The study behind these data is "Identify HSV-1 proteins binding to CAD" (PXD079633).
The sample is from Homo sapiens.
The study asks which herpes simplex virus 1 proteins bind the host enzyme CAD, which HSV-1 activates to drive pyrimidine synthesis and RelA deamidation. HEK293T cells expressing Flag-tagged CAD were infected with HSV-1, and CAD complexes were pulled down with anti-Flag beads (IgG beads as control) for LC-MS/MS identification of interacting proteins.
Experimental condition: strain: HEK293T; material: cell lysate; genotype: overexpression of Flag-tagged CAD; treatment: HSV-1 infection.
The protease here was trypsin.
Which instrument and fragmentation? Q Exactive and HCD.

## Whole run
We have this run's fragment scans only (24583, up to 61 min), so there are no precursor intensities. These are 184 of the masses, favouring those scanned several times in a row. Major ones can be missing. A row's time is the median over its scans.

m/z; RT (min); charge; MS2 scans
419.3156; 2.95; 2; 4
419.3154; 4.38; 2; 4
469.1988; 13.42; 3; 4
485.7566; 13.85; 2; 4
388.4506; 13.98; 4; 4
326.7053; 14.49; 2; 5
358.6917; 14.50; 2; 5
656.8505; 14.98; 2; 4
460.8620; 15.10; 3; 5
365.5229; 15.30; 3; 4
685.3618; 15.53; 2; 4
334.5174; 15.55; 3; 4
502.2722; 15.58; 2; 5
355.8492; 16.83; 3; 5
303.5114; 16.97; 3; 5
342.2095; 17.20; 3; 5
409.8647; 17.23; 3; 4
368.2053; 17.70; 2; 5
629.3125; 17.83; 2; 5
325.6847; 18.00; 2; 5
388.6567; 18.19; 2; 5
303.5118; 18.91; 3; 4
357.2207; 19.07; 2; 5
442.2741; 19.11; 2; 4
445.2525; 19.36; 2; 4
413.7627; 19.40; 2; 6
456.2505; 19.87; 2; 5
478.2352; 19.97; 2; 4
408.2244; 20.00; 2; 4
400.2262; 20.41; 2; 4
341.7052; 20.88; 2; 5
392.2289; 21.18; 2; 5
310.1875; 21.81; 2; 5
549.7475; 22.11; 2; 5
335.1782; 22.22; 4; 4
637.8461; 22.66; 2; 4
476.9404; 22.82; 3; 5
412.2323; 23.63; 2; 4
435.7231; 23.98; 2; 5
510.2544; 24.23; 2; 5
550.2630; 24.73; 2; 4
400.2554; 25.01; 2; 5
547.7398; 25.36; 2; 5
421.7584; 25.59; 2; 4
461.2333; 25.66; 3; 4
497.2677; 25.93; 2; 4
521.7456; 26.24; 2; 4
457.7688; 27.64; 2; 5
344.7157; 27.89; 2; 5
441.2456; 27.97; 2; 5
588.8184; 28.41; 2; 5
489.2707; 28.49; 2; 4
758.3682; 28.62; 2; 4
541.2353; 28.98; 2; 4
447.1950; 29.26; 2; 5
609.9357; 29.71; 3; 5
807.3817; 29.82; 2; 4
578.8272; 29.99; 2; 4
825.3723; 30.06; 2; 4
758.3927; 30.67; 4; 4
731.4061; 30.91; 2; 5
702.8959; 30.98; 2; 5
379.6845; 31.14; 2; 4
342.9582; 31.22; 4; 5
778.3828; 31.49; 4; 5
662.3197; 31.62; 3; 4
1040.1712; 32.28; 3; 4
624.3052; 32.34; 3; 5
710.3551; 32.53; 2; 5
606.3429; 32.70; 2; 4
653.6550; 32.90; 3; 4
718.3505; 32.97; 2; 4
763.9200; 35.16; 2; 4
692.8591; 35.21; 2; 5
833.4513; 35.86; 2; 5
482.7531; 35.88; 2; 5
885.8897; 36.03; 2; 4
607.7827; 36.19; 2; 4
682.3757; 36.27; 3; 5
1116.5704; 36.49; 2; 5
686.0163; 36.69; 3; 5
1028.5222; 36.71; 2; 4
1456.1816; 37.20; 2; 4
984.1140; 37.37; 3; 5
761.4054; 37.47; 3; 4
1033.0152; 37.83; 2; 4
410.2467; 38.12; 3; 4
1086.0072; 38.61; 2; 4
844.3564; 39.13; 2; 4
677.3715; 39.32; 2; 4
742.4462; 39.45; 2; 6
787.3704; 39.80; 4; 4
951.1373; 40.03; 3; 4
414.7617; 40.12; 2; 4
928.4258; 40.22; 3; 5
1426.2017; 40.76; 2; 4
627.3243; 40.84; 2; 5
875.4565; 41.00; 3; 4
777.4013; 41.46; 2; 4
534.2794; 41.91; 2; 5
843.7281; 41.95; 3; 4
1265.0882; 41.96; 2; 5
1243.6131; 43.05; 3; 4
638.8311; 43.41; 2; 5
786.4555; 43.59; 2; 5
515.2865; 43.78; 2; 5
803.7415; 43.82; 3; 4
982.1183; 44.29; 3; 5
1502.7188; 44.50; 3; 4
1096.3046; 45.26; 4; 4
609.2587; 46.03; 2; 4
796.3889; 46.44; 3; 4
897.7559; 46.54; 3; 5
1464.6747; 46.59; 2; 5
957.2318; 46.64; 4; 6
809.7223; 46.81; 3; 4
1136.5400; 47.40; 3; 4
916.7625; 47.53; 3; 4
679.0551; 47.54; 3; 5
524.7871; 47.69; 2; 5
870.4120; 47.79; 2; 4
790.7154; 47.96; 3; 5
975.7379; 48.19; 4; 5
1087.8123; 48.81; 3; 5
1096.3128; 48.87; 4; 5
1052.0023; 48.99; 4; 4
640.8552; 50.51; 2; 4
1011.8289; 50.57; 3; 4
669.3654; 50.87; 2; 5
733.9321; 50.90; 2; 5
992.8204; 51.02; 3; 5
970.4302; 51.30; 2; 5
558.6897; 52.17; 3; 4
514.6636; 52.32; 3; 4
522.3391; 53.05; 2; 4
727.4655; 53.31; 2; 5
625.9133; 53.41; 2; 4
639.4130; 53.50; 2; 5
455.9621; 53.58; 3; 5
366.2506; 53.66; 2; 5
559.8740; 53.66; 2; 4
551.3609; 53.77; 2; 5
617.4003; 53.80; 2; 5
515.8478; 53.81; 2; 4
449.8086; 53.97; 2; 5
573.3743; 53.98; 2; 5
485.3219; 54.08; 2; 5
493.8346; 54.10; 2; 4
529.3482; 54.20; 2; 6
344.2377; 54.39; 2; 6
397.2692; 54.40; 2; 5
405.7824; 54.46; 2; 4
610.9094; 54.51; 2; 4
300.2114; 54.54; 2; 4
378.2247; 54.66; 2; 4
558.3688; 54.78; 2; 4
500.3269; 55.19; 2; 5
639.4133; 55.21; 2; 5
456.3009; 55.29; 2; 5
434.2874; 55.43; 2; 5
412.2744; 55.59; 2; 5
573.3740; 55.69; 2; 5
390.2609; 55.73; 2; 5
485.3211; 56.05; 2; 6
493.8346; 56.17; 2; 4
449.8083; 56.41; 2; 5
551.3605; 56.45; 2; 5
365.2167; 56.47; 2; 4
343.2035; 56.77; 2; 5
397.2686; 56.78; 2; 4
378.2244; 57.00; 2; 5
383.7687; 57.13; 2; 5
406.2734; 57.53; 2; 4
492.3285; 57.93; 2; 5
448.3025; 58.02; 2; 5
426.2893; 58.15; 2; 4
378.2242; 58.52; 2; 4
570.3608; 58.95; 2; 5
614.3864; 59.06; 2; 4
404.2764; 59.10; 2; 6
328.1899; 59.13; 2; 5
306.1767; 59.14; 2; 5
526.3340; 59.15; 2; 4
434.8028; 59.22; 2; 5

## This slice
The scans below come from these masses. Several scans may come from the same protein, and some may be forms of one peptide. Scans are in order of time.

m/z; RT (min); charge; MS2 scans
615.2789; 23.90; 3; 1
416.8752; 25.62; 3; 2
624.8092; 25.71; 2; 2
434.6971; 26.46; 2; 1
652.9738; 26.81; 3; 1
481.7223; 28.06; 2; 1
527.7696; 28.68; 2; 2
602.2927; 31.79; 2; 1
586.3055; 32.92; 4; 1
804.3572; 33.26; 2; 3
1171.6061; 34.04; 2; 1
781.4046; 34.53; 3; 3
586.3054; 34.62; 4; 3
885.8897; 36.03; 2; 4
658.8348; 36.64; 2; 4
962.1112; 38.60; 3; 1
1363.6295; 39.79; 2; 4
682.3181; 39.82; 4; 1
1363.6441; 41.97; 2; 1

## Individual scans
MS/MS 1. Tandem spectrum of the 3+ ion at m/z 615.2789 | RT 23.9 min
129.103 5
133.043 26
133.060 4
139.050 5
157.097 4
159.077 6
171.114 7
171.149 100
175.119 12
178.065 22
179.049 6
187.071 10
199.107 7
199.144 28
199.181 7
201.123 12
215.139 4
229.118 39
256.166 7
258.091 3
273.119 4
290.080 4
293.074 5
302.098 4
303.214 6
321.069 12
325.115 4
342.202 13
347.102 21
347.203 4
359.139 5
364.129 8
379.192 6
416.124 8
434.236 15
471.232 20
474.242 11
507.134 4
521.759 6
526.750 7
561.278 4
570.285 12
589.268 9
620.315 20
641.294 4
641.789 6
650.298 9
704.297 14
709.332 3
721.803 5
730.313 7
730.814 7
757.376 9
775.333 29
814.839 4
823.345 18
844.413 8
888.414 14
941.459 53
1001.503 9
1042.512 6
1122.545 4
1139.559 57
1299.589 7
Interpreted peaks: 175.119 [y1 +R], 347.203 [y3 +AT], 434.236 [y4 +S], 620.315 [y5 +W], 757.376 [y6 +H], 379.192 [y6 2+], 844.413 [y7 +S], 941.459 [y8 +P], 471.232 [y8 2+], 1042.512 [y9 +T], 521.759 [y9 2+], 1139.559 [y10 +P], 570.285 [y10 2+], 1299.589 [y11 +C[Carbamidomethyl]], 650.298 [y11 2+], 730.313 [y12 2+ +C[Carbamidomethyl]], 823.345 [y14 2+ +GE], 199.144 [b2 +VV], 256.166 [b3 +G], 561.278 [y10-H2O 2+], 641.294 [y11-H2O 2+], 641.789 [y11-NH3 2+], 721.803 [y12-NH3 2+], 814.839 [y14-NH3 2+], 171.149 [a2], 129.103 [internal VG-CO], 157.097 [internal VG], 159.077 [internal SA], 171.114 [internal PT-CO], 187.071 [internal GE], 199.107 [internal PT], 258.091 [internal C[Carbamidomethyl]P], 290.080 [internal EC[Carbamidomethyl]], 293.074 [internal C[Carbamidomethyl]C[Carbamidomethyl]-CO], 321.069 [internal C[Carbamidomethyl]C[Carbamidomethyl]], 347.102 [internal GEC[Carbamidomethyl]], 359.139 [internal C[Carbamidomethyl]PT], 507.134 [internal GEC[Carbamidomethyl]C[Carbamidomethyl]], 133.043 [C(cam) immonium], 730.814 [y12 2+ iso1]
Match: VVGEC[Carbamidomethyl]C[Carbamidomethyl]PTPSHWSATR
Estimated probability: 99%
Other possibilities: n/a

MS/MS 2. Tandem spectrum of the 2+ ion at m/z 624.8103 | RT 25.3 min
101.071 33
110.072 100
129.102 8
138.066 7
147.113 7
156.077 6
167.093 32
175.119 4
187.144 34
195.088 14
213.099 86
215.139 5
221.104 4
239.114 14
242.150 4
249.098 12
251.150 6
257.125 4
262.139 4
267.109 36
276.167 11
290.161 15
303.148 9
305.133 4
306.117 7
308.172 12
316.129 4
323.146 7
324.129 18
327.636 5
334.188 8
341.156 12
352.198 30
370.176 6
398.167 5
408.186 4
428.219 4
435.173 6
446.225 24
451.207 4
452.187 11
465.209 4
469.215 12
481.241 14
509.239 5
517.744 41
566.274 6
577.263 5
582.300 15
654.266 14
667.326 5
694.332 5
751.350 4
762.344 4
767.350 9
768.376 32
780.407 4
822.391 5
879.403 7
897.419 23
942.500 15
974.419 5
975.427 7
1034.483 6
Interpreted peaks: 213.099 [y2 +HG], 341.156 [y3 +Q], 469.215 [y4 +Q], 582.300 [y5 +L], 768.376 [y6 +W], 897.419 [y7 +E], 1034.483 [y8 +H], 517.744 [y8 2+], 215.139 [b2 +TL], 352.198 [b3 +H], 481.241 [b4 +E], 667.326 [b5 +W], 780.407 [b6 +L], 195.088 [y2-H2O], 323.146 [y3-H2O], 324.129 [y3-NH3], 451.207 [y4-H2O], 452.187 [y4-NH3], 751.350 [y6-NH3], 879.403 [y7-H2O], 334.188 [b3-H2O], 446.225 [b7-NH3 2+], 187.144 [a2], 239.114 [internal HE-CO], 242.150 [internal LQ], 249.098 [internal HE-H2O], 251.150 [internal LH], 257.125 [internal QQ], 267.109 [internal HE], 316.129 [internal EW], 566.274 [internal LHEW], 101.071 [Q immonium], 110.072 [H immonium]
Match: TLHEWLQQHG
Estimated probability: 99%
Other possibilities: n/a

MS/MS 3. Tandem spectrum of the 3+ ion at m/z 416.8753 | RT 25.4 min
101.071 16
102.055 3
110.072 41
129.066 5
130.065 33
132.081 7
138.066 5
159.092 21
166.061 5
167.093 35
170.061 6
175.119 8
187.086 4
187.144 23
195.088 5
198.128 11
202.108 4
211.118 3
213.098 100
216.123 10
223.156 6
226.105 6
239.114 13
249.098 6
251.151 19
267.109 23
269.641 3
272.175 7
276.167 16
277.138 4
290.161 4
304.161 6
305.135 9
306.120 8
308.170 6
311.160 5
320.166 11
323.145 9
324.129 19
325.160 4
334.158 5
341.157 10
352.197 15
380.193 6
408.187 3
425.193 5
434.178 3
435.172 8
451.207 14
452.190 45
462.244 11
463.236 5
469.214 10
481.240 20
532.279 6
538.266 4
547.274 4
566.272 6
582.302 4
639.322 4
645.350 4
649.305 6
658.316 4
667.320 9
The same neutral mass as scan 2, at another charge and at about the same time. Shared peaks include that scan's b3, b4, b5, y2, y3, y4 and y5.
Interpreted peaks: 213.098 [y2 +HG], 341.157 [y3 +Q], 469.214 [y4 +Q], 582.302 [y5 +L], 352.197 [b3 +TLH], 481.240 [b4 +E], 667.320 [b5 +W], 195.088 [y2-H2O], 323.145 [y3-H2O], 324.129 [y3-NH3], 451.207 [y4-H2O], 452.190 [y4-NH3], 649.305 [b5-H2O], 325.160 [b5-H2O 2+], 187.144 [a2], 639.322 [a5], 223.156 [internal LH-CO], 239.114 [internal HE-CO], 249.098 [internal HE-H2O], 251.151 [internal LH], 267.109 [internal HE], 380.193 [internal LHE], 566.272 [internal LHEW], 101.071 [Q immonium], 102.055 [E immonium], 110.072 [H immonium], 159.092 [W immonium]
Match: TLHEWLQQHG
Estimated probability: 99%
Other possibilities: n/a

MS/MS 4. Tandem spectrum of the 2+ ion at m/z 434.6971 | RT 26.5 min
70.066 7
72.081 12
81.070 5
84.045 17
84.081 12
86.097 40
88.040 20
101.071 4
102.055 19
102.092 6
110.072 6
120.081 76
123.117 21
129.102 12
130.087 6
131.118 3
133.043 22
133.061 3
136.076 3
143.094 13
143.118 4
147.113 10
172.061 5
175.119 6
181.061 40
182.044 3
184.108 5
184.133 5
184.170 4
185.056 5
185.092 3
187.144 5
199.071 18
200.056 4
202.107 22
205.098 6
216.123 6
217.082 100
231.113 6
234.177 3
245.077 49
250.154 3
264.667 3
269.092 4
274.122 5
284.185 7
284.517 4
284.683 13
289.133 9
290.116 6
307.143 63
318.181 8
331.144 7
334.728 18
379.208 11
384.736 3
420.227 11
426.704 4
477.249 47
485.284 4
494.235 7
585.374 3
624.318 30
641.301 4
Interpreted peaks: 147.113 [y1 +K], 307.143 [y2 +C[Carbamidomethyl]], 420.227 [y3 +L], 477.249 [y4 +G], 624.318 [y5 +F], 245.077 [b2 +DE], 129.102 [y1-H2O], 130.087 [y1-NH3], 289.133 [y2-H2O], 290.116 [y2-NH3], 88.040 [a1], 217.082 [a2], 205.098 [internal FG], 274.122 [internal LC[Carbamidomethyl]], 318.181 [internal FGL], 331.144 [internal GLC[Carbamidomethyl]], 84.045 [E-H2O immonium], 84.081 [K-NH3 immonium], 86.097 [L/I immonium], 102.055 [E immonium], 120.081 [F immonium], 133.043 [C(cam) immonium]
Match: DEFGLC[Carbamidomethyl]K
Estimated probability: 98%
Other possibilities: n/a

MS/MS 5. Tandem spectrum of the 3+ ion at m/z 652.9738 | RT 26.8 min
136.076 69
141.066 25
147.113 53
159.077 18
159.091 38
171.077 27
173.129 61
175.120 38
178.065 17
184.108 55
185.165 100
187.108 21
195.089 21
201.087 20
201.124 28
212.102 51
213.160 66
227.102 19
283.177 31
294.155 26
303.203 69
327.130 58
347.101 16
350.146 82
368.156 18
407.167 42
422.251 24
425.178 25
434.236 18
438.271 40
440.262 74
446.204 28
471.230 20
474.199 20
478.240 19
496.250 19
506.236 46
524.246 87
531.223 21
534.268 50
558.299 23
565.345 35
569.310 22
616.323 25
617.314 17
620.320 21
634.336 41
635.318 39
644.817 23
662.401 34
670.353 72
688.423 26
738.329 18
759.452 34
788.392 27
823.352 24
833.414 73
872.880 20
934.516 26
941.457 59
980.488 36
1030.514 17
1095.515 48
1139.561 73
Against scan 1, this peptide measures about 113.08 Da heavier. Shared peaks include that scan's y1, y4, y5, y8, y8 2+, y10 and y14 2+.
Interpreted peaks: 175.120 [y1 +R], 434.236 [y4 +SAT], 620.320 [y5 +W], 941.457 [y8 +PSH], 471.230 [y8 2+], 1139.561 [y10 +PT], 823.352 [y14 2+], 872.880 [y15 2+ +V], 213.160 [b2 +LV], 185.165 [a2], 347.101 [internal GEC[Carbamidomethyl]], 446.204 [internal WSAT], 159.091 [W immonium]
Match: LVVGEC[Carbamidomethyl]C[Carbamidomethyl]PTPSHWSATR
Estimated probability: 90%
Other possibilities: n/a

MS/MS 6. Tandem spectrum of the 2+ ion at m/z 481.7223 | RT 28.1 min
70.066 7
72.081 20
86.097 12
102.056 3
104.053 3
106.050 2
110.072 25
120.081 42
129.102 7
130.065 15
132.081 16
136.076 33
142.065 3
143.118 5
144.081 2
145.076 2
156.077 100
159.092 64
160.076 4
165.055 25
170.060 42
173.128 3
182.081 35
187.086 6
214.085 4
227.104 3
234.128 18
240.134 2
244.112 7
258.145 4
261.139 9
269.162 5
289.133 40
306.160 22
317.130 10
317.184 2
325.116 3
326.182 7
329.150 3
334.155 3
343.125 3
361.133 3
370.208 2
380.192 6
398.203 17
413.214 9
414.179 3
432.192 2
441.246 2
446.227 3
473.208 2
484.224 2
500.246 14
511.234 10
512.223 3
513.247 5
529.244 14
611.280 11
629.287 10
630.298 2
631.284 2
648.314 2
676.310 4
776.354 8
Interpreted peaks: 156.077 [y1 +H], 269.162 [y2 +I], 326.182 [y3 +G], 413.214 [y4 +S], 500.246 [y5 +S], 629.287 [y6 +E], 776.354 [y7 +F], 334.155 [b2 +WF], 611.280 [y6-H2O], 306.160 [a2], 473.208 [precursor-NH3 2+], 240.134 [internal SGI-H2O], 258.145 [internal SGI], 361.133 [internal ESSG], 86.097 [L/I immonium], 102.056 [E immonium], 110.072 [H immonium], 120.081 [F immonium], 159.092 [W immonium]
Match: WFESSGIH
Estimated probability: 99%
Other possibilities: n/a

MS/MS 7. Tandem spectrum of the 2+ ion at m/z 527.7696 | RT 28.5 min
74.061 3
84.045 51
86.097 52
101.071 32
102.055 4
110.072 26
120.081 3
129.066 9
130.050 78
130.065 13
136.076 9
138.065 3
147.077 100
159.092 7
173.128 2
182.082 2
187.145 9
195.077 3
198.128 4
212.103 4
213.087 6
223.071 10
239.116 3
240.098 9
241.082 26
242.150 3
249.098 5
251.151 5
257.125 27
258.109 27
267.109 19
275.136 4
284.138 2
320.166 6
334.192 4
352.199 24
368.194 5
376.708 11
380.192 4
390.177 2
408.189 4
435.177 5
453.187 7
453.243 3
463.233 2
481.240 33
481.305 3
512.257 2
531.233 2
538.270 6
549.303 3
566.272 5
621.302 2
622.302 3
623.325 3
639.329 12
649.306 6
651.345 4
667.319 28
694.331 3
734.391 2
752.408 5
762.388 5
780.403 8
Relative to scan 3, this peptide measures about 194.08 Da lighter. Recurring here: scan 3's b3, b4 and b5. Shifted by that mass: that scan's y3 to 147.077 (y1 here), y4 to 275.136 (y2 here).
Interpreted peaks: 147.077 [y1 +Q], 275.136 [y2 +Q], 352.199 [b3 +TLH], 481.240 [b4 +E], 667.319 [b5 +W], 780.403 [b6 +L], 129.066 [y1-H2O], 130.050 [y1-NH3], 257.125 [y2-H2O], 258.109 [y2-NH3], 334.192 [b3-H2O], 463.233 [b4-H2O], 649.306 [b5-H2O], 762.388 [b6-H2O], 74.061 [a1], 187.145 [a2], 453.243 [a4], 639.329 [a5], 752.408 [a6], 239.116 [internal HE-CO], 242.150 [internal LQ], 249.098 [internal HE-H2O], 251.151 [internal LH], 267.109 [internal HE], 380.192 [internal LHE], 435.177 [internal HEW-H2O], 453.187 [internal HEW], 566.272 [internal LHEW], 84.045 [E-H2O immonium], 86.097 [L/I immonium], 101.071 [Q immonium], 102.055 [E immonium], 110.072 [H immonium], 159.092 [W immonium]
Match: TLHEWLQQ
Estimated probability: 98%
Other possibilities: n/a

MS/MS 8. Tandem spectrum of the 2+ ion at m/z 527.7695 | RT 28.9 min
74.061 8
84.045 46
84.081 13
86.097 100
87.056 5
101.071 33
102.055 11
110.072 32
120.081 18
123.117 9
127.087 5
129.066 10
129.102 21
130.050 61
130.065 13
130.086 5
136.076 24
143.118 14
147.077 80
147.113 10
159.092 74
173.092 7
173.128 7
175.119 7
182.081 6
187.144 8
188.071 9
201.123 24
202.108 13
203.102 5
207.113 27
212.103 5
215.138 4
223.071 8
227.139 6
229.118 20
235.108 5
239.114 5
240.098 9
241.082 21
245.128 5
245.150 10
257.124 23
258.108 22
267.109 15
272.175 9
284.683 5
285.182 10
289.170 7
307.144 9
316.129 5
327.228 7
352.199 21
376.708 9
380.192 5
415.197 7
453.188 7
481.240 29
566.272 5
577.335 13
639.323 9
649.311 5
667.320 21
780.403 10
Same precursor as scan 7 and at about the same time. Shared peaks include scan 7's b3, b4, b5, b6 and y1.
Interpreted peaks: 147.077 [y1 +Q], 215.138 [b2 +TL], 352.199 [b3 +H], 481.240 [b4 +E], 667.320 [b5 +W], 780.403 [b6 +L], 129.066 [y1-H2O], 130.050 [y1-NH3], 257.124 [y2-H2O], 258.108 [y2-NH3], 649.311 [b5-H2O], 74.061 [a1], 187.144 [a2], 639.323 [a5], 239.114 [internal HE-CO], 267.109 [internal HE], 316.129 [internal EW], 380.192 [internal LHE], 453.188 [internal HEW], 566.272 [internal LHEW], 84.045 [E-H2O immonium], 86.097 [L/I immonium], 101.071 [Q immonium], 102.055 [E immonium], 110.072 [H immonium], 159.092 [W immonium]
Match: TLHEWLQQ
Estimated probability: 99%
Other possibilities: n/a

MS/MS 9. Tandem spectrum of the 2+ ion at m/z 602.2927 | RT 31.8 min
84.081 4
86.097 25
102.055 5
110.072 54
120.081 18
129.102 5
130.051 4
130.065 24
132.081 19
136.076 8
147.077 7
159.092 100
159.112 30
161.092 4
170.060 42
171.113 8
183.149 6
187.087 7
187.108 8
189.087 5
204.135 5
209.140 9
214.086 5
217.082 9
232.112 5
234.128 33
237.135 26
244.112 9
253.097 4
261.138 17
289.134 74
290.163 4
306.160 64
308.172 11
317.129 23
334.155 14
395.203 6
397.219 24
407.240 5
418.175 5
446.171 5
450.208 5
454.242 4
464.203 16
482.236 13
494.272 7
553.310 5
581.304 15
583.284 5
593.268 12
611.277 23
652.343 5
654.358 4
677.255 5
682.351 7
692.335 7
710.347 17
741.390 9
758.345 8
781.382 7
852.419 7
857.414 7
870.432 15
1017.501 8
Against scan 6, this peptide measures about 241.14 Da heavier. The peaks in common include scan 6's b2. Moved by the same mass: that scan's y1 to 397.219 (y4 here), y4 to 654.358 (y7 here), y5 to 741.390 (y8 here), y6 to 870.432 (y9 here), y7 to 1017.501 (y10 here).
Interpreted peaks: 161.092 [y2 +AA], 397.219 [y4 +HV], 654.358 [y7 +SGI], 741.390 [y8 +S], 870.432 [y9 +E], 1017.501 [y10 +F], 334.155 [b2 +WF], 852.419 [y9-H2O], 306.160 [a2], 308.172 [internal GIH], 395.203 [internal SGIH], 407.240 [internal GIHV], 86.097 [L/I immonium], 102.055 [E immonium], 110.072 [H immonium], 120.081 [F immonium], 159.092 [W immonium]
Match: WFESSGIHVAA
Estimated probability: 98%
Other possibilities: n/a

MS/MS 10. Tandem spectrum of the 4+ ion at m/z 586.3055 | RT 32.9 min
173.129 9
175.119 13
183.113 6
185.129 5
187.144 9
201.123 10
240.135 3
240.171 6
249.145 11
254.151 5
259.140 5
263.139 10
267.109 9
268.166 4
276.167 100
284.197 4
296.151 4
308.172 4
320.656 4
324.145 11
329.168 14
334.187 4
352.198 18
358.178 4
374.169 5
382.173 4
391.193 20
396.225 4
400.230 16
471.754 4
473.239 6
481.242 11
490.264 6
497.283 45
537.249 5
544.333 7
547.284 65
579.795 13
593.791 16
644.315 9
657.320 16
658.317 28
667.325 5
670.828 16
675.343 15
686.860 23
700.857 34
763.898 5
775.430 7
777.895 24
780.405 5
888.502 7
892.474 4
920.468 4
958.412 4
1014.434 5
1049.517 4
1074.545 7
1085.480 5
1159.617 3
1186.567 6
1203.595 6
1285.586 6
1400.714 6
Compared with scan 2, this peptide measures about 1093.59 Da heavier. The peaks in common include scan 2's b3, b4, b5 and b6.
Interpreted peaks: 175.119 [y1 +R], 276.167 [y2 +T], 391.193 [y3 +D], 490.264 [y4 +V], 547.284 [y5 +G], 675.343 [y6 +Q], 471.754 [y9 2+ +PGL], 352.198 [b3 +TLH], 481.242 [b4 +E], 667.325 [b5 +W], 780.405 [b6 +L], 644.315 [b10 2+], 1400.714 [b11 +I], 700.857 [b11 2+], 777.895 [b13 2+ +PG], 259.140 [y2-NH3], 374.169 [y3-NH3], 473.239 [y4-NH3], 658.317 [y6-NH3], 329.168 [y6-H2O 2+], 334.187 [b3-H2O], 187.144 [a2], 267.109 [internal HE], 268.166 [internal GIP], 396.225 [internal PGLQ]
Match: TLHEWLQQH[Carbamidomethyl]GIPGLQGVDTR
Estimated probability: 70%
Other possibilities: n/a

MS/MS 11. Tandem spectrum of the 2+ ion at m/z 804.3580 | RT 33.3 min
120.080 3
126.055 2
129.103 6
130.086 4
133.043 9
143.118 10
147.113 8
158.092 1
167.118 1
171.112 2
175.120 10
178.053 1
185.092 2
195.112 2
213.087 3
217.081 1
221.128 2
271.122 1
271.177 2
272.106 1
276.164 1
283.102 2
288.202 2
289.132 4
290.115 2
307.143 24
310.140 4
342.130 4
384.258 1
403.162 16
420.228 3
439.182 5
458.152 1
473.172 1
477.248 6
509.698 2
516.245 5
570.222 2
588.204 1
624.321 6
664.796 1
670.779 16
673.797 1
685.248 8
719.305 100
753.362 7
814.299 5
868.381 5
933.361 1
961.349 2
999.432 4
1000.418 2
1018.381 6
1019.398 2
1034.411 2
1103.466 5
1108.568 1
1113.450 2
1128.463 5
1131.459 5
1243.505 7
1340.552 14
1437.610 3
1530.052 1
Against scan 4, this peptide measures about 739.32 Da heavier. The peaks in common include scan 4's y1, y2, y3, y4 and y5.
Interpreted peaks: 147.113 [y1 +K], 307.143 [y2 +C[Carbamidomethyl]], 420.228 [y3 +L], 477.248 [y4 +G], 624.321 [y5 +F], 753.362 [y6 +E], 868.381 [y7 +D], 999.432 [y8 +M], 1128.463 [y9 +E], 1243.505 [y10 +D], 1340.552 [y11 +P], 670.779 [y11 2+], 1437.610 [y12 +P], 719.305 [y12 2+], 171.112 [b2 +GI], 1131.459 [b10], 129.103 [y1-H2O], 130.086 [y1-NH3], 289.132 [y2-H2O], 290.115 [y2-NH3], 1113.450 [b10-H2O], 143.118 [a2], 1103.466 [a10], 167.118 [internal PP-CO], 185.092 [internal PD-CO], 195.112 [internal PP], 213.087 [internal PD], 310.140 [internal PPD], 342.130 [internal PDE], 439.182 [internal PPDE], 473.172 [internal PDEM], 570.222 [internal PPDEM], 685.248 [internal PPDEMD], 120.080 [F immonium], 133.043 [C(cam) immonium]
Match: GIPPDEMDEFGLC[Carbamidomethyl]K
Estimated probability: 99%
Other possibilities: n/a

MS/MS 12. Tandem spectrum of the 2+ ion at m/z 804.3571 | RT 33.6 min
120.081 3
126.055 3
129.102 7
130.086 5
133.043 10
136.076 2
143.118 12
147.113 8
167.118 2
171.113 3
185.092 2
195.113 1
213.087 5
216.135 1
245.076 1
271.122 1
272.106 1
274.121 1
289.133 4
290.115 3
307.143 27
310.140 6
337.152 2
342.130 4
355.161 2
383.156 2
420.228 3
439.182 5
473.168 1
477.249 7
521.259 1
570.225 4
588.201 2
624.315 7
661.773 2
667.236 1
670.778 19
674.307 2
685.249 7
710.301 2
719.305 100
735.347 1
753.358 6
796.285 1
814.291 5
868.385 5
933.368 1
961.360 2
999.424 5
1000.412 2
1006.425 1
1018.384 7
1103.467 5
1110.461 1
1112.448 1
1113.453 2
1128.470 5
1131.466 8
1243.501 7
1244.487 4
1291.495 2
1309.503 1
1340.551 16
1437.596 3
Same precursor as scan 11 and at about the same time. Recurring here: that scan's y7, y8, y9, y10, y11, y11 2+, y12 and y12 2+.
Interpreted peaks: 147.113 [y1 +K], 307.143 [y2 +C[Carbamidomethyl]], 420.228 [y3 +L], 477.249 [y4 +G], 624.315 [y5 +F], 753.358 [y6 +E], 868.385 [y7 +D], 999.424 [y8 +M], 1128.470 [y9 +E], 1243.501 [y10 +D], 1340.551 [y11 +P], 670.778 [y11 2+], 1437.596 [y12 +P], 719.305 [y12 2+], 171.113 [b2 +GI], 1131.466 [b10], 129.102 [y1-H2O], 130.086 [y1-NH3], 289.133 [y2-H2O], 290.115 [y2-NH3], 735.347 [y6-H2O], 1110.461 [y9-H2O], 661.773 [y11-H2O 2+], 710.301 [y12-H2O 2+], 1113.453 [b10-H2O], 143.118 [a2], 1103.467 [a10], 167.118 [internal PP-CO], 185.092 [internal PD-CO], 195.113 [internal PP], 213.087 [internal PD], 245.076 [internal DE], 274.121 [internal LC[Carbamidomethyl]], 310.140 [internal PPD], 342.130 [internal PDE], 439.182 [internal PPDE], 473.168 [internal PDEM], 570.225 [internal PPDEM], 588.201 [internal PDEMD], 685.249 [internal PPDEMD], 120.081 [F immonium], 133.043 [C(cam) immonium]
Match: GIPPDEMDEFGLC[Carbamidomethyl]K
Estimated probability: 99%
Other possibilities: n/a

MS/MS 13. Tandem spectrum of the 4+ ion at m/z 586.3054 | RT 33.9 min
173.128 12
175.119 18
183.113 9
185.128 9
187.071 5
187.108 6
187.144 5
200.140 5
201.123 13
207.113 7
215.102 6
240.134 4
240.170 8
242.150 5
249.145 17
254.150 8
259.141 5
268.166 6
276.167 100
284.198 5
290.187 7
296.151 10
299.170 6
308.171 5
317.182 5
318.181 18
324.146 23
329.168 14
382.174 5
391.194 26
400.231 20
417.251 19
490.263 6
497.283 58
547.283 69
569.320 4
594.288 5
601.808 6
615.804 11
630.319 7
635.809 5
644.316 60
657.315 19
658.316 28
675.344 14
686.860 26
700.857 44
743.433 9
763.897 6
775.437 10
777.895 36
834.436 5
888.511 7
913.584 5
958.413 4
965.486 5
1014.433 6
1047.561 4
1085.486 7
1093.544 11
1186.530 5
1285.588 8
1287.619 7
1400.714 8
Interpreted peaks: 175.119 [y1 +R], 276.167 [y2 +T], 391.194 [y3 +D], 490.263 [y4 +V], 547.283 [y5 +G], 675.344 [y6 +Q], 965.486 [b7], 1093.544 [b8 +Q], 615.804 [b9 2+ +H], 1287.619 [b10 +G], 644.316 [b10 2+], 1400.714 [b11 +I], 700.857 [b11 2+], 777.895 [b13 2+ +PG], 834.436 [b14 2+ +L], 259.141 [y2-NH3], 658.316 [y6-NH3], 329.168 [y6-H2O 2+], 254.150 [b2-H2O], 187.108 [internal VD-CO], 215.102 [internal VD], 242.150 [internal LQ], 268.166 [internal GIP], 299.170 [internal GLQ], 308.171 [internal HGI]
Match: [Carbamidomethyl]-TLHEWLQQHGIPGLQGVDTR
Estimated probability: 55%
Other possibilities: TLH[Carbamidomethyl]EWLQQHGIPGLQGVDTR [15%]
The peaks do not settle the modification site.

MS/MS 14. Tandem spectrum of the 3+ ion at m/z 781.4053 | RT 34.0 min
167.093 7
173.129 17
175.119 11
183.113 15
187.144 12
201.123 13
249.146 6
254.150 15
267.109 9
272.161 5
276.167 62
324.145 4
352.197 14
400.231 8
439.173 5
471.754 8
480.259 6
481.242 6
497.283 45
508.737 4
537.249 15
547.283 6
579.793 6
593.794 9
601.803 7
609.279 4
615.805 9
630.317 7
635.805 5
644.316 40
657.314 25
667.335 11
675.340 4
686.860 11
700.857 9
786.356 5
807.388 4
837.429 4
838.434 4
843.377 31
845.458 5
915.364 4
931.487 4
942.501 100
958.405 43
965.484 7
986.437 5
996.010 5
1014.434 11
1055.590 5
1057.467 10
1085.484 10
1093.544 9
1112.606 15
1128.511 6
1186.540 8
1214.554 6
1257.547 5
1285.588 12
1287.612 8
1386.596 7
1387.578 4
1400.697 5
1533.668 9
Interpreted peaks: -
Match: no peptide assigned

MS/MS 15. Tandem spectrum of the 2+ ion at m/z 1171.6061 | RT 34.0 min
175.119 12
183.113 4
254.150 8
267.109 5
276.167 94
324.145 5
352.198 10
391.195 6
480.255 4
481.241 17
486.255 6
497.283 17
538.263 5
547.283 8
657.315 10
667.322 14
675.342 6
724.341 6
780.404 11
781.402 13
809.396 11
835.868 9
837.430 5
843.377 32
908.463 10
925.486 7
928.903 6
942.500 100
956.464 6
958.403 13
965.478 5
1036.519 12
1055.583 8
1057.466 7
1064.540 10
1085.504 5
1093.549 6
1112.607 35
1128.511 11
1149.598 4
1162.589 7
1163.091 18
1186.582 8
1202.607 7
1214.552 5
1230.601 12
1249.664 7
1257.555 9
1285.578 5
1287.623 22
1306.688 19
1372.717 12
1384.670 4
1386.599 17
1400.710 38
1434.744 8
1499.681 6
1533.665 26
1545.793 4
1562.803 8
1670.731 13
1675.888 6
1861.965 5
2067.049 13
Against scan 2, this peptide measures about 1093.59 Da heavier. Recurring here: that scan's b3, b4, b5 and b6. Shifted by that mass: scan 2's y2 to 1306.688 (y12 here), y3 to 1434.744 (y13 here), y4 to 1562.803 (y14 here), y5 to 1675.888 (y15 here), y6 to 1861.965 (y16 here).
Interpreted peaks: 175.119 [y1 +R], 276.167 [y2 +T], 391.195 [y3 +D], 547.283 [y5 +GV], 675.342 [y6 +Q], 942.500 [y9 +PGL], 1055.583 [y10 +I], 1112.607 [y11 +G], 1306.688 [y12 +H[Carbamidomethyl]], 1434.744 [y13 +Q], 1562.803 [y14 +Q], 1675.888 [y15 +L], 1861.965 [y16 +W], 1064.540 [y18 2+ +HE], 352.198 [b3 +TLH], 481.241 [b4 +E], 667.322 [b5 +W], 780.404 [b6 +L], 908.463 [b7 +Q], 1036.519 [b8 +Q], 1230.601 [b9 +H[Carbamidomethyl]], 1287.623 [b10 +G], 1400.710 [b11 +I], 2067.049 [b18], 1202.607 [a9], 1372.717 [a11], 1162.589 [precursor-H2O 2+], 1163.091 [precursor-NH3 2+], 267.109 [internal HE]
Match: TLHEWLQQH[Carbamidomethyl]GIPGLQGVDTR
Estimated probability: 75%
Other possibilities: n/a

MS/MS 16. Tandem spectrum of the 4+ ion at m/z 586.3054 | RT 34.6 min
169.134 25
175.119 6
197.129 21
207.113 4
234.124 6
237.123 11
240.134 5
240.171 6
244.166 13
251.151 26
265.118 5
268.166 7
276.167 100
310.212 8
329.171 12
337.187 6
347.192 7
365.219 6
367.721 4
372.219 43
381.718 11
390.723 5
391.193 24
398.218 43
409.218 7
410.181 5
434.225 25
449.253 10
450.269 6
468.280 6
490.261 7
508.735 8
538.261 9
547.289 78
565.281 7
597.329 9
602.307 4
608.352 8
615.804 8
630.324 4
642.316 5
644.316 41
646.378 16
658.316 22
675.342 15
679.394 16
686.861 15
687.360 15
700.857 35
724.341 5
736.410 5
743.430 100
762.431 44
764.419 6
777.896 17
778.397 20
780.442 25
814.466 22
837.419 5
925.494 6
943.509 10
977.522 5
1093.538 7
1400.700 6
Interpreted peaks: 175.119 [y1 +R], 276.167 [y2 +T], 391.193 [y3 +D], 490.261 [y4 +V], 547.289 [y5 +G], 675.342 [y6 +Q], 409.218 [b3 +TLH[Carbamidomethyl]], 538.261 [b4 +E], 724.341 [b5 +W], 837.419 [b6 +L], 1093.538 [b8 +QQ], 615.804 [b9 2+ +H], 644.316 [b10 2+ +G], 1400.700 [b11 +I], 700.857 [b11 2+], 777.896 [b13 2+ +PG], 237.123 [y4-NH3 2+], 658.316 [y6-NH3], 329.171 [y6-H2O 2+], 197.129 [b2-H2O], 268.166 [internal GIP], 778.397 [b13 2+ iso1]
Match: TLH[Carbamidomethyl]EWLQQHGIPGLQGVDTR
Estimated probability: 55%
Other possibilities: [Carbamidomethyl]-TLHEWLQQHGIPGLQGVDTR [15%]
The peaks do not settle the modification site.

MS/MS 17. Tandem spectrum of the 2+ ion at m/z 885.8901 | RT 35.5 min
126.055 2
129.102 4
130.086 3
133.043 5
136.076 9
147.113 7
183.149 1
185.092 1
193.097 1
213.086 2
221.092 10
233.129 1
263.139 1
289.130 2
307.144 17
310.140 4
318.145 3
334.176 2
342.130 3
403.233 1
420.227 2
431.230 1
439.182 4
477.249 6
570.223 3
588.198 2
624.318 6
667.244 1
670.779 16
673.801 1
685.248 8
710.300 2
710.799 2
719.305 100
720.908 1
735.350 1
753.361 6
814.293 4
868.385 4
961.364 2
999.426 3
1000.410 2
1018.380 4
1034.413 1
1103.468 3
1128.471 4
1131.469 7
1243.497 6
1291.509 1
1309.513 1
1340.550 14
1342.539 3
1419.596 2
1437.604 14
Against scan 11, this peptide measures about 163.06 Da heavier. Recurring here: that scan's y7, y8, y9, y10, y11, y11 2+, y12 and y12 2+. Moved by the same mass: scan 11's b2 to 334.176 (b3 here).
Interpreted peaks: 147.113 [y1 +K], 307.144 [y2 +C[Carbamidomethyl]], 420.227 [y3 +L], 477.249 [y4 +G], 624.318 [y5 +F], 753.361 [y6 +E], 868.385 [y7 +D], 999.426 [y8 +M], 1128.471 [y9 +E], 1243.497 [y10 +D], 1340.550 [y11 +P], 670.779 [y11 2+], 1437.604 [y12 +P], 719.305 [y12 2+], 221.092 [b2 +YG], 334.176 [b3 +I], 431.230 [b4 +P], 129.102 [y1-H2O], 130.086 [y1-NH3], 735.350 [y6-H2O], 1419.596 [y12-H2O], 710.300 [y12-H2O 2+], 710.799 [y12-NH3 2+], 1000.410 [b9-H2O], 193.097 [a2], 403.233 [a4], 185.092 [internal PD-CO], 213.086 [internal PD], 310.140 [internal PPD], 342.130 [internal PDE], 439.182 [internal PPDE], 570.223 [internal PPDEM], 588.198 [internal PDEMD], 685.248 [internal PPDEMD], 133.043 [C(cam) immonium], 136.076 [Y immonium]
Match: YGIPPDEMDEFGLC[Carbamidomethyl]K
Estimated probability: 99%
Other possibilities: n/a

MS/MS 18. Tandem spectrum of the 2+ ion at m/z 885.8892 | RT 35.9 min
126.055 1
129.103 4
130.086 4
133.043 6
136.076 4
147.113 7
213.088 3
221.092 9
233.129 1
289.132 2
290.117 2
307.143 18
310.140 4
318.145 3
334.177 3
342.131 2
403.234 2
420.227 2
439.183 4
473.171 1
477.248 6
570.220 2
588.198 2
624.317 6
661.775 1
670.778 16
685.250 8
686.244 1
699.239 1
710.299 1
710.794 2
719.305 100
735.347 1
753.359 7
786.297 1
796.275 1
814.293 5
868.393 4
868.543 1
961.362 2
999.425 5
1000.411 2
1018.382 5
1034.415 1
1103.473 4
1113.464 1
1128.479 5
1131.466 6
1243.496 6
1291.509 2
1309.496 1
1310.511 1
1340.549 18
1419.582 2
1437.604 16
The same precursor as scan 17 and at about the same time. Shared peaks include that scan's y7, y8, y9, y10, y11, y11 2+, y12 and y12 2+.
Interpreted peaks: 147.113 [y1 +K], 307.143 [y2 +C[Carbamidomethyl]], 420.227 [y3 +L], 477.248 [y4 +G], 624.317 [y5 +F], 753.359 [y6 +E], 868.393 [y7 +D], 999.425 [y8 +M], 1128.479 [y9 +E], 1243.496 [y10 +D], 1340.549 [y11 +P], 670.778 [y11 2+], 1437.604 [y12 +P], 719.305 [y12 2+], 221.092 [b2 +YG], 334.177 [b3 +I], 129.103 [y1-H2O], 130.086 [y1-NH3], 289.132 [y2-H2O], 290.117 [y2-NH3], 735.347 [y6-H2O], 661.775 [y11-H2O 2+], 1419.582 [y12-H2O], 710.299 [y12-H2O 2+], 710.794 [y12-NH3 2+], 1000.411 [b9-H2O], 213.088 [internal PD], 310.140 [internal PPD], 342.131 [internal PDE], 439.183 [internal PPDE], 473.171 [internal PDEM], 570.220 [internal PPDEM], 588.198 [internal PDEMD], 685.250 [internal PPDEMD], 133.043 [C(cam) immonium], 136.076 [Y immonium]
Match: YGIPPDEMDEFGLC[Carbamidomethyl]K
Estimated probability: 99%
Other possibilities: n/a

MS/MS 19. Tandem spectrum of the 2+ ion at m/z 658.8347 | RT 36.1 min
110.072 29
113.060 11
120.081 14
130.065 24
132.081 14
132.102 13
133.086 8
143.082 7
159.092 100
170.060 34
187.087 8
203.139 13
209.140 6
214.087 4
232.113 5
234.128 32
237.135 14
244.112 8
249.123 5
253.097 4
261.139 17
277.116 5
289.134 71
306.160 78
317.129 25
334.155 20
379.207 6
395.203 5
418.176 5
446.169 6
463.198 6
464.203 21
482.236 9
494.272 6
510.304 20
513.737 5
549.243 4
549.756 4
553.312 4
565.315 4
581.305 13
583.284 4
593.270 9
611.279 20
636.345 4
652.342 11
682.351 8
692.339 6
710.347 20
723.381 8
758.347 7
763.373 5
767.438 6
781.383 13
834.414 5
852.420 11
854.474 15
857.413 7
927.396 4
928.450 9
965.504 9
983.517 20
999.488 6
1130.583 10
Relative to scan 9, this peptide measures about 113.08 Da heavier. The peaks in common include that scan's b2. Moved by the same mass: that scan's y4 to 510.304 (y5 here), y7 to 767.438 (y8 here), y8 to 854.474 (y9 here), y9 to 983.517 (y10 here), y10 to 1130.583 (y11 here).
Interpreted peaks: 132.102 [y1 +L], 203.139 [y2 +A], 510.304 [y5 +HVA], 767.438 [y8 +SGI], 854.474 [y9 +S], 983.517 [y10 +E], 1130.583 [y11 +F], 334.155 [b2 +WF], 463.198 [b3 +E], 965.504 [y10-H2O], 306.160 [a2], 379.207 [internal HVAA], 395.203 [internal SGIH], 110.072 [H immonium], 120.081 [F immonium], 159.092 [W immonium]
Match: WFESSGIHVAAL
Estimated probability: 99%
Other possibilities: n/a

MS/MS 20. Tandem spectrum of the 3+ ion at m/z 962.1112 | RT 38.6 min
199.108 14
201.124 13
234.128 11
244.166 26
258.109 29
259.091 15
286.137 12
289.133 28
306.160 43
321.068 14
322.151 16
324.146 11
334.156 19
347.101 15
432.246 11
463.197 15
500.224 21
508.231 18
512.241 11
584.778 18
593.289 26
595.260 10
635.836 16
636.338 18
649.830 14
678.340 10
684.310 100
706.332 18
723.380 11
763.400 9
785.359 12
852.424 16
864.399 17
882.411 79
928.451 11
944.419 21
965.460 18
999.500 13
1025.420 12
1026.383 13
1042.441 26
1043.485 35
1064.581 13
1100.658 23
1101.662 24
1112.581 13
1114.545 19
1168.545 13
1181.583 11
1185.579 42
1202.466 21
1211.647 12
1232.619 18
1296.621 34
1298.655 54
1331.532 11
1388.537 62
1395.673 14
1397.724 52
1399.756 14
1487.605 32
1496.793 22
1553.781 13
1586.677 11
Interpreted peaks: 500.224 [y4], 684.310 [y6 +PS], 785.359 [y7 +T], 882.411 [y8 +P], 1042.441 [y9 +C[Carbamidomethyl]], 1202.466 [y10 +C[Carbamidomethyl]], 1388.537 [y12 +GE], 1487.605 [y13 +V], 1586.677 [y14 +V], 334.156 [b2 +WF], 463.197 [b3 +E], 944.419 [b8], 1043.485 [b9 +V], 1114.545 [b10 +A], 1185.579 [b11 +A], 593.289 [b11 2+], 1298.655 [b12 +L], 649.830 [b12 2+], 1397.724 [b13 +V], 1496.793 [b14 +V], 864.399 [y8-H2O], 306.160 [a2], 199.108 [internal PT], 321.068 [internal C[Carbamidomethyl]C[Carbamidomethyl]], 322.151 [internal PSH], 324.146 [internal HW], 347.101 [internal GEC[Carbamidomethyl]], 508.231 [internal PSHW], 595.260 [internal PSHWS], 706.332 [internal PTPSHW]
Match: WFESSGIHVAALVVGEC[Carbamidomethyl]C[Carbamidomethyl]PTPSHWSA
Estimated probability: 99%
Other possibilities: n/a

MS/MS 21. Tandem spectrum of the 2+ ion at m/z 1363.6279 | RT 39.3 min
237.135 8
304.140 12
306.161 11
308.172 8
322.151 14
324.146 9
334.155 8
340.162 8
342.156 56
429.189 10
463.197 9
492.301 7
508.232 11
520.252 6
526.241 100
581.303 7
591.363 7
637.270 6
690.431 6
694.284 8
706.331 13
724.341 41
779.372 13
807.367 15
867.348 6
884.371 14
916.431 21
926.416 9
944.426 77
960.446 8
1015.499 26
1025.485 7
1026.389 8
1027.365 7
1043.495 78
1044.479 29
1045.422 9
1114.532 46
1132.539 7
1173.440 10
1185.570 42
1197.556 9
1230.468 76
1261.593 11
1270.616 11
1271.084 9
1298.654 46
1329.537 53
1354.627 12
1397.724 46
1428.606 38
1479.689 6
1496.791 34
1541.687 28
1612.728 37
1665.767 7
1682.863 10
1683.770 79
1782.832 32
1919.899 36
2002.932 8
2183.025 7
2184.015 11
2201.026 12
Relative to scan 20, the neutral mass is about 158.07 Da lighter. Shared peaks include scan 20's b3, b8, b9, b10, b11, b12, b13 and b14. Moved by the same mass: that scan's y4 to 342.156 (y2 here), y6 to 526.241 (y4 here), y8 to 724.341 (y6 here), y9 to 884.371 (y7 here), y12 to 1230.468 (y10 here).
Interpreted peaks: 342.156 [y2 +HW], 429.189 [y3 +S], 526.241 [y4 +P], 724.341 [y6 +PT], 884.371 [y7 +C[Carbamidomethyl]], 1173.440 [y9 +EC[Carbamidomethyl]], 1230.468 [y10 +G], 1329.537 [y11 +V], 1428.606 [y12 +V], 1541.687 [y13 +L], 1612.728 [y14 +A], 1683.770 [y15 +A], 1782.832 [y16 +V], 1919.899 [y17 +H], 960.446 [y17 2+], 1132.539 [y21 2+], 334.155 [b2 +WF], 463.197 [b3 +E], 694.284 [b6 +SSG], 807.367 [b7 +I], 944.426 [b8 +H], 1043.495 [b9 +V], 1114.532 [b10 +A], 1185.570 [b11 +A], 1298.654 [b12 +L], 1397.724 [b13 +V], 1496.791 [b14 +V], 1682.863 [b16 +GE], 2002.932 [b18 +C[Carbamidomethyl]C[Carbamidomethyl]], 2201.026 [b20 +PT], 1261.593 [b23 2+ +PSH], 324.146 [y2-H2O], 508.232 [y4-H2O], 706.331 [y6-H2O], 1026.389 [y8-H2O], 1665.767 [y15-H2O], 926.416 [b8-H2O], 1025.485 [b9-H2O], 2183.025 [b20-H2O], 306.161 [a2], 779.372 [a7], 916.431 [a8], 1015.499 [a9], 1354.627 [precursor-H2O 2+], 237.135 [internal HV], 304.140 [internal PSH-H2O], 308.172 [internal GIH], 322.151 [internal PSH], 520.252 [internal PTPSH], 2184.015 [b20-H2O iso1]
Match: WFESSGIHVAALVVGEC[Carbamidomethyl]C[Carbamidomethyl]PTPSHW
Estimated probability: 99%
Other possibilities: n/a

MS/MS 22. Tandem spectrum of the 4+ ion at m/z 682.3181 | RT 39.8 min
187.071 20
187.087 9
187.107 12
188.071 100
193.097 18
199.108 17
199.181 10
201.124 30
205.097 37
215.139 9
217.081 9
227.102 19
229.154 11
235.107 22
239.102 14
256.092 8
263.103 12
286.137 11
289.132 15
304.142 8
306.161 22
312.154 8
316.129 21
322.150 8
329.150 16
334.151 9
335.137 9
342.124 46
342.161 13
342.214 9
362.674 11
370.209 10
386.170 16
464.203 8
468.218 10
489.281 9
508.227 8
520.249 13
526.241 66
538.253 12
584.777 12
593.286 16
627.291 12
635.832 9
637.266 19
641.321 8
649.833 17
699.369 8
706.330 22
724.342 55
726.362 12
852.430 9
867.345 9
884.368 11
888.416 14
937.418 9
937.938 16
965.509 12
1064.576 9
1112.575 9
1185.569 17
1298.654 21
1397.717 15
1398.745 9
Same neutral mass as scan 21, in a different charge state. Recurring here: scan 21's b2, b11, b12, b13, y2, y4, y6 and y7.
Interpreted peaks: 205.097 [y1 +W], 342.161 [y2 +H], 526.241 [y4 +PS], 627.291 [y5 +T], 724.342 [y6 +P], 362.674 [y6 2+], 884.368 [y7 +C[Carbamidomethyl]], 334.151 [b2 +WF], 637.266 [b5 +ESS], 1185.569 [b11], 593.286 [b11 2+], 1298.654 [b12 +L], 649.833 [b12 2+], 1397.717 [b13 +V], 699.369 [b13 2+], 187.087 [y1-H2O], 508.227 [y4-H2O], 706.330 [y6-H2O], 306.161 [a2], 286.137 [internal VGE], 304.142 [internal PSH-H2O], 322.150 [internal PSH], 520.249 [internal PTPSH]
Match: WFESSGIHVAALVVGEC[Carbamidomethyl]C[Carbamidomethyl]PTPSHW
Estimated probability: 90%
Other possibilities: n/a

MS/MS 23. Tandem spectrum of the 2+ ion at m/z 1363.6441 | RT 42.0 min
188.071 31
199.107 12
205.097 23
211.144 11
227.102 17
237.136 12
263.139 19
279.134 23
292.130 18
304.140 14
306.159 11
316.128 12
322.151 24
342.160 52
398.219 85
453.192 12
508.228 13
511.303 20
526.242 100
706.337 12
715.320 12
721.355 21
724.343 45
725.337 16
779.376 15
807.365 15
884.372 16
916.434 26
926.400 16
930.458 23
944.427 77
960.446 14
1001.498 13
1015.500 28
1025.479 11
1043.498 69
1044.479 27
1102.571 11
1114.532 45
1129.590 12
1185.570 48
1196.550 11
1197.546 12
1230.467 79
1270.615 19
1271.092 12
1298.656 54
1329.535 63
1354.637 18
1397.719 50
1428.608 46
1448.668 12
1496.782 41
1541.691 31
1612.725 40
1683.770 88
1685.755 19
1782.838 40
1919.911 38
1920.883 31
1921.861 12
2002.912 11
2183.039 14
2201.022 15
The same neutral mass as scan 22, at another charge, but 2 min later. The peaks in common include scan 22's b11, b12, b13, y1, y2, y4, y6 and y7.
Interpreted peaks: 205.097 [y1 +W], 342.160 [y2 +H], 526.242 [y4 +PS], 724.343 [y6 +PT], 884.372 [y7 +C[Carbamidomethyl]], 1230.467 [y10 +GEC[Carbamidomethyl]], 1329.535 [y11 +V], 1428.608 [y12 +V], 1541.691 [y13 +L], 1612.725 [y14 +A], 1683.770 [y15 +A], 1782.838 [y16 +V], 1919.911 [y17 +H], 960.446 [y17 2+], 807.365 [b7], 944.427 [b8 +H], 1043.498 [b9 +V], 1114.532 [b10 +A], 1185.570 [b11 +A], 1298.656 [b12 +L], 1397.719 [b13 +V], 1496.782 [b14 +V], 2002.912 [b18], 2201.022 [b20 +PT], 508.228 [y4-H2O], 706.337 [y6-H2O], 1025.479 [b9-H2O], 306.159 [a2], 779.376 [a7], 916.434 [a8], 1015.500 [a9], 1354.637 [precursor-H2O 2+], 199.107 [internal PT], 237.136 [internal HV], 304.140 [internal PSH-H2O], 322.151 [internal PSH]
Match: WFESSGIHVAALVVGEC[Carbamidomethyl]C[Carbamidomethyl]PTPSHW
Estimated probability: 90%
Other possibilities: n/a

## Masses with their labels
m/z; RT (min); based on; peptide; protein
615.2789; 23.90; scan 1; VVGEC[Carbamidomethyl]C[Carbamidomethyl]PTPSHWSATR; CAD
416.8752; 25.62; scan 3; TLHEWLQQHG; CAD
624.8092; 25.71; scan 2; TLHEWLQQHG; CAD
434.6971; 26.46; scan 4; DEFGLC[Carbamidomethyl]K; CAD
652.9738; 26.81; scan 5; LVVGEC[Carbamidomethyl]C[Carbamidomethyl]PTPSHWSATR; CAD
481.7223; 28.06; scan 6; WFESSGIH; CAD
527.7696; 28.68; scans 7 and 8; TLHEWLQQ; CAD
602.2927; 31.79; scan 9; WFESSGIHVAA; CAD
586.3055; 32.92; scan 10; TLHEWLQQH[Carbamidomethyl]GIPGLQGVDTR (uncertain); CAD, if the peptide is right
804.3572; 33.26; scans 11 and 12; GIPPDEMDEFGLC[Carbamidomethyl]K; CAD
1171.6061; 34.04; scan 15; TLHEWLQQH[Carbamidomethyl]GIPGLQGVDTR (uncertain); CAD, if the peptide is right
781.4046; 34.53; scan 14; unassigned; -
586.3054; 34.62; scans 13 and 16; [Carbamidomethyl]-TLHEWLQQHGIPGLQGVDTR (uncertain); CAD, if the peptide is right
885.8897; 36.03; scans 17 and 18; YGIPPDEMDEFGLC[Carbamidomethyl]K; CAD
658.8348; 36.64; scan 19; WFESSGIHVAAL; CAD
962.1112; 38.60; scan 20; WFESSGIHVAALVVGEC[Carbamidomethyl]C[Carbamidomethyl]PTPSHWSA; CAD
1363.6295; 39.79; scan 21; WFESSGIHVAALVVGEC[Carbamidomethyl]C[Carbamidomethyl]PTPSHW; CAD
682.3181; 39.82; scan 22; WFESSGIHVAALVVGEC[Carbamidomethyl]C[Carbamidomethyl]PTPSHW; CAD
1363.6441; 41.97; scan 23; WFESSGIHVAALVVGEC[Carbamidomethyl]C[Carbamidomethyl]PTPSHW; CAD

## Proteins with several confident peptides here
- Scans 1, 2, 3, 4, 5, 6, 7, 8, 9, 11, 12, 17, 18, 19, 20, 21, 22 and 23: 12 peptides of Multifunctional protein CAD (CAD, P27708). These scans cover residues 60-112 of its 2225 residues. Scans 10, 13, 15 and 16 may belong here too.